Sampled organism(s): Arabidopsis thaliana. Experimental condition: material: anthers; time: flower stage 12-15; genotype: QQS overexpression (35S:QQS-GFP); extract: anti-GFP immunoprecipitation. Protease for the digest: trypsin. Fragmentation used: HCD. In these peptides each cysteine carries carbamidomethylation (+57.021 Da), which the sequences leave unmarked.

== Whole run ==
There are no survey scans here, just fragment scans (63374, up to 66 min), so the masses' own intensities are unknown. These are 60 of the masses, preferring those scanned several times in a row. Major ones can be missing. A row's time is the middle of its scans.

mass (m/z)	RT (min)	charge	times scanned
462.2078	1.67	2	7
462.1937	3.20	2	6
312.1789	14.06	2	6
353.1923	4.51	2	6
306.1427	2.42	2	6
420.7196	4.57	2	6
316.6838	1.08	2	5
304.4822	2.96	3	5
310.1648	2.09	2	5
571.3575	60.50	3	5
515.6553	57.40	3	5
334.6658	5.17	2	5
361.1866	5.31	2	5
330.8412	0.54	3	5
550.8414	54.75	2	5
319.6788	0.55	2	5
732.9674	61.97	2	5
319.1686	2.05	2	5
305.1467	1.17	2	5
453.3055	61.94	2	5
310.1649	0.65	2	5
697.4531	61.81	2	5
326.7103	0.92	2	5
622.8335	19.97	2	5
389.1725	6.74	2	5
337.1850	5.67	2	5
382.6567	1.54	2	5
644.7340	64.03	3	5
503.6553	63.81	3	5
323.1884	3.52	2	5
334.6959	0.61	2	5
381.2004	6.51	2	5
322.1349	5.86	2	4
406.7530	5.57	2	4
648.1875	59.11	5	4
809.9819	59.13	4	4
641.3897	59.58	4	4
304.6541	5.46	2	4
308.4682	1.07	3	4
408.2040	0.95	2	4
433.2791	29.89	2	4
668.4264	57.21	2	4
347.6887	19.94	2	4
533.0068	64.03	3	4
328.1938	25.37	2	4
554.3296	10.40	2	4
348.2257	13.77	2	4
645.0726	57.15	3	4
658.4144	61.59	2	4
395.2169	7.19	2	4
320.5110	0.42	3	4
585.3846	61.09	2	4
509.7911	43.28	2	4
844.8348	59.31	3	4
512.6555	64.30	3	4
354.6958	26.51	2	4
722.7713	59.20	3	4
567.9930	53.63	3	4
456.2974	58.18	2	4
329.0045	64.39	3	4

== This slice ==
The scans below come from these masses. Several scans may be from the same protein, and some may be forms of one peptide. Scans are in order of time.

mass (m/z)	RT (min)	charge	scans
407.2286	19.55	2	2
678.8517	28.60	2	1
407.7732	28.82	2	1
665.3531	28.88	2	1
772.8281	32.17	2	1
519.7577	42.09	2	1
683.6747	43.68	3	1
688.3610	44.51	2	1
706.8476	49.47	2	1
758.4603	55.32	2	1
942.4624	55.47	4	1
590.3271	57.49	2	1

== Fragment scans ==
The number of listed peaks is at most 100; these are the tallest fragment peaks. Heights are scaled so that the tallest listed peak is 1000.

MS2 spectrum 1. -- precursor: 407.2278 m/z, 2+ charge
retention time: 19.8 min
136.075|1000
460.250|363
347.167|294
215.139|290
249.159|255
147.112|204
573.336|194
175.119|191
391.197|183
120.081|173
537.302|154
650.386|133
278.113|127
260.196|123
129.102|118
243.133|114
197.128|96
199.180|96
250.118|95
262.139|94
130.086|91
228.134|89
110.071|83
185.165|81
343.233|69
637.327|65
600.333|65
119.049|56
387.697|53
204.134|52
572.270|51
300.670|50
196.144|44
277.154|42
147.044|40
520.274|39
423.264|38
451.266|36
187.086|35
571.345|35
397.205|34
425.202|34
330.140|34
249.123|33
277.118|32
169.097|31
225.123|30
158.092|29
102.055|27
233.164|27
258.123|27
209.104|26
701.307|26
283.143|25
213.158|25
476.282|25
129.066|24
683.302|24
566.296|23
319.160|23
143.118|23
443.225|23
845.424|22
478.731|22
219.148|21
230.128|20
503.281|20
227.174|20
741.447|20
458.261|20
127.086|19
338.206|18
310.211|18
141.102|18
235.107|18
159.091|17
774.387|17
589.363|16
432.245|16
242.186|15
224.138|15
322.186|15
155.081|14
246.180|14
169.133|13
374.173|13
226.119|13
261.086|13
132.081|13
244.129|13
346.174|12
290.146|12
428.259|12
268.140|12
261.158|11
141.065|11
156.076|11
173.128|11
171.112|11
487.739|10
Assigned peaks: 110.07 -> imm(H) | 156.08 -> y1 | 197.13 -> b2-H2O | 215.14 -> b2 | 343.23 -> b3 | 458.26 -> b4 | 571.35 -> b5
Top hit: TLKDISH
ID confidence: 40%
Competing matches: QPGVGIDK [15%]; anything else [45%]
More than one peptide fits the precursor and some of the fragments.

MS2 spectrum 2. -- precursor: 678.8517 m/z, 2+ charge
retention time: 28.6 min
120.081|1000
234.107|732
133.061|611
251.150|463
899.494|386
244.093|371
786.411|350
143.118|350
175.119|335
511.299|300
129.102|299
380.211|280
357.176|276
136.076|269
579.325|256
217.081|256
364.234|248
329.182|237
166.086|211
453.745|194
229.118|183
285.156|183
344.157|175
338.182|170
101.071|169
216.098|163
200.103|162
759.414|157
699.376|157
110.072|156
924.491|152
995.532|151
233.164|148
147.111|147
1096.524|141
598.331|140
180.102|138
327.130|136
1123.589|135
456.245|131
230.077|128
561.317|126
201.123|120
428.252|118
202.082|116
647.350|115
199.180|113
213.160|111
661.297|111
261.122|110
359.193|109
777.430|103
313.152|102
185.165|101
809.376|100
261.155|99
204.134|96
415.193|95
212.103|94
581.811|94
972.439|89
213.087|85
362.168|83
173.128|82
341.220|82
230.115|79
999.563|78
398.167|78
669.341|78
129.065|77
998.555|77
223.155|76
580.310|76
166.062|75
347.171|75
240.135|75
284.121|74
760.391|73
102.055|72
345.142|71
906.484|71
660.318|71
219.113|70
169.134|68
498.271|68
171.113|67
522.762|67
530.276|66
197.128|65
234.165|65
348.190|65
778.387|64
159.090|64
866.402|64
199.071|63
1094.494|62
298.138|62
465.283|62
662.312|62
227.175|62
Assigned peaks: 101.07 -> imm(Q) | 110.07 -> imm(H) | 120.08 -> imm(F) | 133.06 -> y1 | 216.10 -> y2-H2O | 217.08 -> y2-NH3 | 223.16 -> a2 | 234.11 -> y2 | 251.15 -> b2 | 313.15 -> int. TNP | 329.18 -> int. LTN | 344.16 -> y3-H2O | 345.14 -> y3-NH3 | 347.17 -> int. FAQ | 362.17 -> y3 | 364.23 -> b3 | 380.21 -> b7-H2O^2+ | 415.19 -> y4-H2O | 453.75 -> b8-H2O^2+ | 465.28 -> b4 | 498.27 -> b9^2+ | 561.32 -> b5-H2O | 579.33 -> b5 | 759.41 -> b7-H2O | 760.39 -> b7-NH3 | 777.43 -> b7 | 906.48 -> b8-H2O | 924.49 -> b8 | 995.53 -> b9 | 1123.59 -> b10
Top hit: LHLTNPTFAQTN
ID confidence: 99%
Competing matches: nothing close

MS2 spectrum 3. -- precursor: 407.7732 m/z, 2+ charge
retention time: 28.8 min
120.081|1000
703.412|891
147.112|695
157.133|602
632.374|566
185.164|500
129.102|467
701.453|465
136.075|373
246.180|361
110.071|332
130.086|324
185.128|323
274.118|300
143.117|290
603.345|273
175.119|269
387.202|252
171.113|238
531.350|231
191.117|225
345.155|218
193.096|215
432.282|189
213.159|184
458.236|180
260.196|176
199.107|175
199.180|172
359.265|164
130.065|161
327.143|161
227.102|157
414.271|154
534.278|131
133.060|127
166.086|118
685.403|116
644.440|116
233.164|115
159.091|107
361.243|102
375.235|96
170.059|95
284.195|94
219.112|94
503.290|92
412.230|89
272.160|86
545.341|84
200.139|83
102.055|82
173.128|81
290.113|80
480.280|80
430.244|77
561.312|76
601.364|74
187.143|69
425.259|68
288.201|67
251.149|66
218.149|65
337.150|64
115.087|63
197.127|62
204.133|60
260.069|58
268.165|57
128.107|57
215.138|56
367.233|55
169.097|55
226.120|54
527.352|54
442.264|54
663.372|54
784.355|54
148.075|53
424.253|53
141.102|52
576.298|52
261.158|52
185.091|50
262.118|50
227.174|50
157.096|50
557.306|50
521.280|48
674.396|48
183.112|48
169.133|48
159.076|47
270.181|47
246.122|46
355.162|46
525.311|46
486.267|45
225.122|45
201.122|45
Assigned peaks: 129.10 -> y1-H2O | 130.09 -> y1-NH3 | 143.12 -> a2 | 147.11 -> y1 | 171.11 -> b2 | 260.20 -> y2 | 284.20 -> b3 | 361.24 -> y3 | 414.27 -> y4-H2O | 432.28 -> y4 | 531.35 -> y5 | 644.44 -> y6 | 701.45 -> y7
Top hit: LGLVATIK
ID confidence: 99%
Competing matches: nothing close

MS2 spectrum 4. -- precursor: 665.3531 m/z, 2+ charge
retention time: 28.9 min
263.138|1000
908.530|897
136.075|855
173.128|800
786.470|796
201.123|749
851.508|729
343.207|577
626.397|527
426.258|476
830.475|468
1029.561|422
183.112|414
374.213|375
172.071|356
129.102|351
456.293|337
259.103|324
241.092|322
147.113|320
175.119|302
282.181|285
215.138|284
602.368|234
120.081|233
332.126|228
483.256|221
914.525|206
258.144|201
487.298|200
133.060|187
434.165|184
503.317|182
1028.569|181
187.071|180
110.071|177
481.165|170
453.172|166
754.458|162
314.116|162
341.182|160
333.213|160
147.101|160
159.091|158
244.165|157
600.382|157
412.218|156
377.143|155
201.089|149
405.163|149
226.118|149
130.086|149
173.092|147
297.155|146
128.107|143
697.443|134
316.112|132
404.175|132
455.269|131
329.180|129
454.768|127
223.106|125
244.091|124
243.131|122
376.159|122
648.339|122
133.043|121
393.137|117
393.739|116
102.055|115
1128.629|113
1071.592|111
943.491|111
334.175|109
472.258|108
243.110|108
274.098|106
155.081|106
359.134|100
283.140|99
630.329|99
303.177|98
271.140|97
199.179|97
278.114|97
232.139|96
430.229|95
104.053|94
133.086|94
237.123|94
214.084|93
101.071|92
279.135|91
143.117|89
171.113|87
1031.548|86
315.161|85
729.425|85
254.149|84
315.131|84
Assigned peaks: 136.08 -> imm(Y) | 172.07 -> b2 | 175.12 -> y1 | 226.12 -> int. PGA | 241.09 -> b3-H2O | 259.10 -> b3 | 282.18 -> int. LPA | 283.14 -> int. GPGA | 343.21 -> y3 | 426.26 -> y9^2+ | 454.77 -> y10^2+ | 455.27 -> y10^2+ iso1 | 456.29 -> y4 | 626.40 -> y6 | 754.46 -> y8 | 851.51 -> y9 | 908.53 -> y10 | 1071.59 -> y11
Top hit: GNSYGPGAGILPAR
ID confidence: 90%
Competing matches: nothing close

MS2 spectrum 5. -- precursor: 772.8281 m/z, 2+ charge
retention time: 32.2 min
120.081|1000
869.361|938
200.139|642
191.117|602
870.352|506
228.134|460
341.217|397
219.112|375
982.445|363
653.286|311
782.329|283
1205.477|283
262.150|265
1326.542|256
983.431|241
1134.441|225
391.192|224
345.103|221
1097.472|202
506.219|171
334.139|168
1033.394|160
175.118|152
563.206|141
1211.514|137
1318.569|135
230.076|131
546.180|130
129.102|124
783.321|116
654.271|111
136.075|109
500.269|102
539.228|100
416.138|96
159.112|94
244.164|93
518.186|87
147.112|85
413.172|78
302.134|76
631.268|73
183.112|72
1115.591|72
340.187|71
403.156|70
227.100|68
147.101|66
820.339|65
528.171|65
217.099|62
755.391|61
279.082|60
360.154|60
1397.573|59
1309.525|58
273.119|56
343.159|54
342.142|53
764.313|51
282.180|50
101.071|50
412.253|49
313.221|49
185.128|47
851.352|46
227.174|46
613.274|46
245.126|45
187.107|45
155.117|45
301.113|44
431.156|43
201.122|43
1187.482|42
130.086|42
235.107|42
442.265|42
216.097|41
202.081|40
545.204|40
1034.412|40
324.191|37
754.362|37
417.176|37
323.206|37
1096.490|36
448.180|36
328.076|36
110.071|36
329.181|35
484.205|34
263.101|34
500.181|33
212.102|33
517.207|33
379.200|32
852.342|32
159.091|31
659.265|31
Assigned peaks: 120.08 -> imm(F) | 175.12 -> y1 | 183.11 -> int. LS-H2O | 191.12 -> a2 | 201.12 -> int. LS | 202.08 -> int. DN-CO | 219.11 -> b2 | 230.08 -> int. DN | 235.11 -> int. FD-CO | 245.13 -> y2-NH3 | 262.15 -> y2 | 263.10 -> int. FD | 301.11 -> int. ADN | 334.14 -> b3 | 343.16 -> int. NDL | 345.10 -> int. DND | 391.19 -> y3 | 416.14 -> int. ADND | 431.16 -> b4-NH3 | 448.18 -> b4 | 506.22 -> y4 | 546.18 -> b5-NH3 | 563.21 -> b5 | 653.29 -> y5 | 659.27 -> b6-NH3 | 764.31 -> prec-NH3^2+ | 782.33 -> y6 | 851.35 -> y7-H2O | 852.34 -> y7-NH3 | 869.36 -> y7 | 982.45 -> y8 | 1097.47 -> y9 | 1211.51 -> y10 | 1309.53 -> y11-NH3 | 1326.54 -> y11 | 1397.57 -> y12
Top hit: FADNDLSEFDESR
ID confidence: 99%
Competing matches: nothing close

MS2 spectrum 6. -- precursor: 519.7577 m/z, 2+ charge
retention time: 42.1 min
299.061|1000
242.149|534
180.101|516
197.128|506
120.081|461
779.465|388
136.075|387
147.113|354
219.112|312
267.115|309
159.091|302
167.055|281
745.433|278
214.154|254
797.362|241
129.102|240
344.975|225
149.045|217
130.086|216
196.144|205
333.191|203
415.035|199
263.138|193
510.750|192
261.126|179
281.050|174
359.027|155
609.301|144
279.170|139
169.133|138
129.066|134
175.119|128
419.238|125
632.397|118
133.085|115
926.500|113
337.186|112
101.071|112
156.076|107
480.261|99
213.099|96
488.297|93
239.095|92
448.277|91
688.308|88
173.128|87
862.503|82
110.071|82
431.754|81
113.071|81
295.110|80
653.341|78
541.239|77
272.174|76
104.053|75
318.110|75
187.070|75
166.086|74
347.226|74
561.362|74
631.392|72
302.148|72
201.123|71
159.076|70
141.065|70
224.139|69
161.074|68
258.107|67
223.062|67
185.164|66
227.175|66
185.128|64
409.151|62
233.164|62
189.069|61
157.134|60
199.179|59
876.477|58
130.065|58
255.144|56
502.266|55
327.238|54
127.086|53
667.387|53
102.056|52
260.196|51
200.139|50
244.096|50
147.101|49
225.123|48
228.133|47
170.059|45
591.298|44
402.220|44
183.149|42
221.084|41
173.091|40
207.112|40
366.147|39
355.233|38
Assigned peaks: 101.07 -> a1 | 102.06 -> imm(E) | 104.05 -> imm(M) | 120.08 -> imm(F) | 129.10 -> y1-H2O | 130.09 -> y1-NH3 | 147.11 -> y1 | 159.09 -> imm(W) | 214.15 -> a2 | 224.14 -> b2-H2O | 225.12 -> b2-NH3 | 242.15 -> b2 | 318.11 -> int. GME | 333.19 -> y2 | 480.26 -> y3 | 510.75 -> prec-H2O^2+ | 541.24 -> b5-H2O | 609.30 -> y4 | 688.31 -> b6-H2O | 797.36 -> y6
Top hit: QIGMEFWK
ID confidence: 99%
Competing matches: nothing close

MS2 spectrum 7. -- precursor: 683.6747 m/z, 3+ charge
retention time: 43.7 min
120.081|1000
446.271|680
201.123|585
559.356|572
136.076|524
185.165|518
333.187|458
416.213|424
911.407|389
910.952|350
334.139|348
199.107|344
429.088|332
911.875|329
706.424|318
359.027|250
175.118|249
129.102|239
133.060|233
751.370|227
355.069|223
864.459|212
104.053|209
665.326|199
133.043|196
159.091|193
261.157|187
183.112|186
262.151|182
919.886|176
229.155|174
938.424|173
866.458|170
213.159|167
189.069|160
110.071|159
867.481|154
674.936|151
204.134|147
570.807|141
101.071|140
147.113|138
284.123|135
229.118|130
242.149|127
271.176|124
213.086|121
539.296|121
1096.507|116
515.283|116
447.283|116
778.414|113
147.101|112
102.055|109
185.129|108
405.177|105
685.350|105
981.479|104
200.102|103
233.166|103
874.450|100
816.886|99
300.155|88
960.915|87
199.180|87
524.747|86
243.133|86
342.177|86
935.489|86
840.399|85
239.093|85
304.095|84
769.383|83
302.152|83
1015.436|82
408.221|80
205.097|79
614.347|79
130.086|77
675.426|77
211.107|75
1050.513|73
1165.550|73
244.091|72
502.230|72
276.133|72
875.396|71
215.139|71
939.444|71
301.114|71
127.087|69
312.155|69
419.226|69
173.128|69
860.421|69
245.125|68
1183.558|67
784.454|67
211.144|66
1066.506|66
Assigned peaks: 102.06 -> a1 | 120.08 -> imm(F) | 133.04 -> imm(C(cam)) | 175.12 -> y1 | 201.12 -> a2 | 211.11 -> b2-H2O | 229.12 -> b2 | 245.13 -> y2-NH3 | 262.15 -> y2 | 271.18 -> y5-H2O^2+ | 300.16 -> int. DIA | 312.16 -> b3-H2O | 333.19 -> y3 | 446.27 -> y4 | 539.30 -> b5-H2O | 559.36 -> y5 | 706.42 -> y6 | 751.37 -> b7-H2O | 769.38 -> b7 | 860.42 -> y15^2+ | 864.46 -> b8-H2O | 866.46 -> y7 | 910.95 -> y16^2+ | 935.49 -> b9-H2O | 981.48 -> y8 | 1050.51 -> b10-H2O | 1096.51 -> y9 | 1165.55 -> b11-H2O | 1183.56 -> b11
Top hit: EVTARPDIADDCFLLASR
ID confidence: 99%
Competing matches: nothing close

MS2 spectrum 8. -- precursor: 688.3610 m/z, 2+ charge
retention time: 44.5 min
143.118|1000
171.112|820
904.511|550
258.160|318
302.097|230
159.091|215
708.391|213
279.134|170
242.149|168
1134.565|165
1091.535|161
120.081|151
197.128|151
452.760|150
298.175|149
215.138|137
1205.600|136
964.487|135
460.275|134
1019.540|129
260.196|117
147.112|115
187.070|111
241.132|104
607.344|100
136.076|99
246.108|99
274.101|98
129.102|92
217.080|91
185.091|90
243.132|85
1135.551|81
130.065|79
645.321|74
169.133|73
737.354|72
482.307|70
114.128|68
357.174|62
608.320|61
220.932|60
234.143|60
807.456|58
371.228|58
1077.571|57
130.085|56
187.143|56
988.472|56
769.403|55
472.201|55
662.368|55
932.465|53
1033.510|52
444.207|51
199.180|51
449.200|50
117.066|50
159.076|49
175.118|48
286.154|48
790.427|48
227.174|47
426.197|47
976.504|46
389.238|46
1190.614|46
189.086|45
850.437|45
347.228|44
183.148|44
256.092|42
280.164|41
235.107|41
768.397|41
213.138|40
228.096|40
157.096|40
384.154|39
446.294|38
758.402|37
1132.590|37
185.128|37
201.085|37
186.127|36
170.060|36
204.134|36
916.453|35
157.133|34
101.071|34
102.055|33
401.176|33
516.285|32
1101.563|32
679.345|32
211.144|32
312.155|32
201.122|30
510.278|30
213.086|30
Assigned peaks: 102.06 -> imm(E) | 120.08 -> imm(F) | 129.10 -> y1-H2O | 130.09 -> y1-NH3 | 143.12 -> a2 | 147.11 -> y1 | 157.13 -> int. LA-CO | 159.08 -> int. AD-CO | 169.13 -> int. PV-CO | 171.11 -> b2 | 185.09 -> int. DP-CO | 185.13 -> int. LA | 187.07 -> int. AD | 197.13 -> int. PV | 201.09 -> int. AE | 201.12 -> int. VT | 213.09 -> int. DP | 215.14 -> int. EL-CO | 242.15 -> b3 | 243.13 -> int. EL | 260.20 -> y2 | 280.16 -> int. PVT-H2O | 298.18 -> int. PVT | 302.10 -> int. ADD | 312.16 -> int. DPV | 357.17 -> b4 | 371.23 -> y3-H2O | 389.24 -> y3 | 444.21 -> a5 | 449.20 -> int. TFAE | 452.76 -> y8^2+ | 460.28 -> y4 | 472.20 -> b5 | 510.28 -> y9^2+ | 607.34 -> y5 | 645.32 -> int. PVTFAE | 679.35 -> prec-H2O^2+ | 708.39 -> y6 | 790.43 -> y7-NH3 | 807.46 -> y7 | 904.51 -> y8 | 1019.54 -> y9 | 1134.57 -> y10 | 1205.60 -> y11
Top hit: GLADDPVTFAELK
ID confidence: 99%
Competing matches: nothing close

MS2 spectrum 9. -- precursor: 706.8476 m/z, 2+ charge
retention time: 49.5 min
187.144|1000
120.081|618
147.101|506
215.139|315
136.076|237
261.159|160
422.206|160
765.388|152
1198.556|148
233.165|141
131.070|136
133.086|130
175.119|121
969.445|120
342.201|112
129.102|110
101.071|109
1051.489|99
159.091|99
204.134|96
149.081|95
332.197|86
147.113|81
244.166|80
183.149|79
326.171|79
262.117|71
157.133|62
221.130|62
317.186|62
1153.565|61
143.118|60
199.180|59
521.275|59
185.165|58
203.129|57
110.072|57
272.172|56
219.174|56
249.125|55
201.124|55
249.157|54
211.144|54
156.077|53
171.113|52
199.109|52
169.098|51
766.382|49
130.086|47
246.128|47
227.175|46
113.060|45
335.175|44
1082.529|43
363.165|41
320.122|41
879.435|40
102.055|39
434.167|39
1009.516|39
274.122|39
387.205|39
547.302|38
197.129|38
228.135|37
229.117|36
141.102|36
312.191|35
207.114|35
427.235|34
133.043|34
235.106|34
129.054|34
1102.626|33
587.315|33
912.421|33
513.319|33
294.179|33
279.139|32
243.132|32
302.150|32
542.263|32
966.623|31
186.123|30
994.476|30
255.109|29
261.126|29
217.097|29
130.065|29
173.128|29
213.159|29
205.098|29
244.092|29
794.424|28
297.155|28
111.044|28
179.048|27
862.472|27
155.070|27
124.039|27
Assigned peaks: 120.08 -> imm(F) | 129.10 -> y1-H2O | 130.09 -> y1-NH3 | 147.11 -> y1 | 186.12 -> y2-H2O | 187.14 -> a2 | 197.13 -> b2-H2O | 204.13 -> y2 | 215.14 -> b2 | 320.12 -> int. FGD | 335.18 -> y3 | 422.21 -> y4 | 434.17 -> int. FGDN | 521.28 -> y5 | 879.44 -> y8 | 1051.49 -> y10 | 1198.56 -> y11
Top hit: TIFGDNPFVSMGK
ID confidence: 99%
Competing matches: nothing close

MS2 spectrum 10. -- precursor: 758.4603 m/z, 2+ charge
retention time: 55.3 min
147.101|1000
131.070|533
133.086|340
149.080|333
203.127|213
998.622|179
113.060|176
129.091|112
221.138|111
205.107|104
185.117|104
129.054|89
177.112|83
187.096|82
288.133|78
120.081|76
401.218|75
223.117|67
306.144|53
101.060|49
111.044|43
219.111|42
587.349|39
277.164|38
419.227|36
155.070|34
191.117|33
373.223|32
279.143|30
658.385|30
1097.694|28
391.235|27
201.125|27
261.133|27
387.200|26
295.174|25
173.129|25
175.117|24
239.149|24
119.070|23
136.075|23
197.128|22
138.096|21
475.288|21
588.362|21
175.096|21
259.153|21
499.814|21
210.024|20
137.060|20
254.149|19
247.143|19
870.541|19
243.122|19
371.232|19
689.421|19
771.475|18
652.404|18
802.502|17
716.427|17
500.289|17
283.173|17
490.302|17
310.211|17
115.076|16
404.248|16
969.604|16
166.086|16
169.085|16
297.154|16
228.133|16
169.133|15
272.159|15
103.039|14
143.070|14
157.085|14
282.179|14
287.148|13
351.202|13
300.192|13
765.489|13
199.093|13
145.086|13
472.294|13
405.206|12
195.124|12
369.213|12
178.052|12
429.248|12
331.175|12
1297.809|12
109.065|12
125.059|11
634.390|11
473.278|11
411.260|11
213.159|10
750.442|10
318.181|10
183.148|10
Assigned peaks: 120.08 -> imm(F) | 191.12 -> a2 | 219.11 -> b2 | 288.13 -> b3-H2O | 306.14 -> b3 | 391.24 -> a4 | 401.22 -> b4-H2O | 404.25 -> y4 | 419.23 -> b4 | 475.29 -> y5 | 499.81 -> y10^2+ | 500.29 -> b5-H2O | 588.36 -> y6 | 689.42 -> y7 | 802.50 -> y8 | 998.62 -> y10 | 1097.69 -> y11 | 1297.81 -> y13
Top hit: FASIVPVLTLAGISK
ID confidence: 90%
Competing matches: nothing close
Probably mixed in: VQDDEVGDGTTSVVVLAGELLR/3 at m/z 758.06, with 175.12 -> y1 | 228.13 -> b2 | 587.35 -> y5 | 658.39 -> y6 | 771.48 -> y7 | 870.54 -> y8 | 969.60 -> y9

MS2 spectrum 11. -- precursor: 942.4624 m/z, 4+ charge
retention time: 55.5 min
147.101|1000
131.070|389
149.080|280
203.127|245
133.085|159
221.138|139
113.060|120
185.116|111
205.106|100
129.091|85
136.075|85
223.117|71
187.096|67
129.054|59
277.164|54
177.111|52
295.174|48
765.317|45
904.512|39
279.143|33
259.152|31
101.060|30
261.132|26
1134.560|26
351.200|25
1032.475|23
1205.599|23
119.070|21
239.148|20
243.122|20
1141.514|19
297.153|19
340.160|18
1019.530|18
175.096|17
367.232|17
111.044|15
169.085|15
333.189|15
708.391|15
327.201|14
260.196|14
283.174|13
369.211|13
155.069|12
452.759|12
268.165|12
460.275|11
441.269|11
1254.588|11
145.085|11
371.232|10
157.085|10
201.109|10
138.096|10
Relative to scan 8, this peptide measures about 2391.11 Da heavier. The peaks in common include scan 8's y2, y4, y6, y8, y8^2+, y9, y10 and y11.
Assigned peaks: 136.08 -> imm(Y) | 260.20 -> y2 | 295.17 -> y5-H2O^2+ | 371.23 -> y3-H2O | 452.76 -> y8^2+ | 460.28 -> y4 | 708.39 -> y6 | 904.51 -> y8 | 1019.53 -> y9 | 1134.56 -> y10 | 1141.51 -> b12 | 1205.60 -> y11 | 1254.59 -> b13
Top hit: INGLDGVGEGNDLYPGGQYFDPLGLADDPVTFAELK
ID confidence: 90%
Competing matches: nothing close

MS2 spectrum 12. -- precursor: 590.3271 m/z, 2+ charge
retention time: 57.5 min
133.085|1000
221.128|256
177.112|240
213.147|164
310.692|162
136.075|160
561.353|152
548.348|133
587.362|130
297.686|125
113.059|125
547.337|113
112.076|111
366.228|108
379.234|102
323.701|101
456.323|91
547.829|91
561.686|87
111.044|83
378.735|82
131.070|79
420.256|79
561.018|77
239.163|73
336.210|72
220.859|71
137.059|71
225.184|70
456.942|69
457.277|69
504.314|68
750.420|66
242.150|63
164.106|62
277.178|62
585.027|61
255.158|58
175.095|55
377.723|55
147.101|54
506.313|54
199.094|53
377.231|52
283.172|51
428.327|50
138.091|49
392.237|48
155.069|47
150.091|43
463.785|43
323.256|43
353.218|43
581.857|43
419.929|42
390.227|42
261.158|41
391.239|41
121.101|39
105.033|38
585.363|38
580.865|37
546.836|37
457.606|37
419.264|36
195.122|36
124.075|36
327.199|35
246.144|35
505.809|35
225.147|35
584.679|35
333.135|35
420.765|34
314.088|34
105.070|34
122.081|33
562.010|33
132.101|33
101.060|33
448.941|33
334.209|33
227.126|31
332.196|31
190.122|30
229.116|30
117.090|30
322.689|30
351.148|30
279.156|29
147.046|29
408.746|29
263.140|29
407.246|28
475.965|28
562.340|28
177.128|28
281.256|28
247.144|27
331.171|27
Assigned peaks: nothing assigned
Top hit: unknown

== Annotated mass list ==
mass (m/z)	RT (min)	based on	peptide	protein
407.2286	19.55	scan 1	TLKDISH (only a guess)	TFIIB1, if the peptide is right
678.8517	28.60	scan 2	LHLTNPTFAQTN	TUBG1 (or a close relative)
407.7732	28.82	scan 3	LGLVATIK	TFIIB1 (or a close relative)
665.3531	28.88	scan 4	GNSYGPGAGILPAR	SUR1
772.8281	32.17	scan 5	FADNDLSEFDESR	TUBG1 (or a close relative)
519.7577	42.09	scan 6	QIGMEFWK	TUBG1 (or a close relative)
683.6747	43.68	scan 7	EVTARPDIADDCFLLASR	MOS14
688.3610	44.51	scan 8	GLADDPVTFAELK	LHCB3
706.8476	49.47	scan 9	TIFGDNPFVSMGK	SUR1
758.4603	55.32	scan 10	FASIVPVLTLAGISK	SUR1
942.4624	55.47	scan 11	INGLDGVGEGNDLYPGGQYFDPLGLADDPVTFAELK	LHCB3
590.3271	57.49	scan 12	unknown	-

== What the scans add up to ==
- Scans 2, 5 and 6: 3 peptides of Tubulin gamma-1 chain (TUBG1, P38557). These scans cover residues 16-23, 218-229 and 416-428 of its 474 residues. Each could also come from a close relative.
- Scans 4, 9 and 10: 3 peptides of S-alkyl-thiohydroximate lyase SUR1 (SUR1, Q9SIV0). These scans cover residues 101-114 and 249-276 of its 462 residues.
- Scans 8 and 11: 2 peptides of Chlorophyll a-b binding protein 3, chloroplastic (LHCB3, Q9S7M0). These scans cover residues 175-210 of its 265 residues.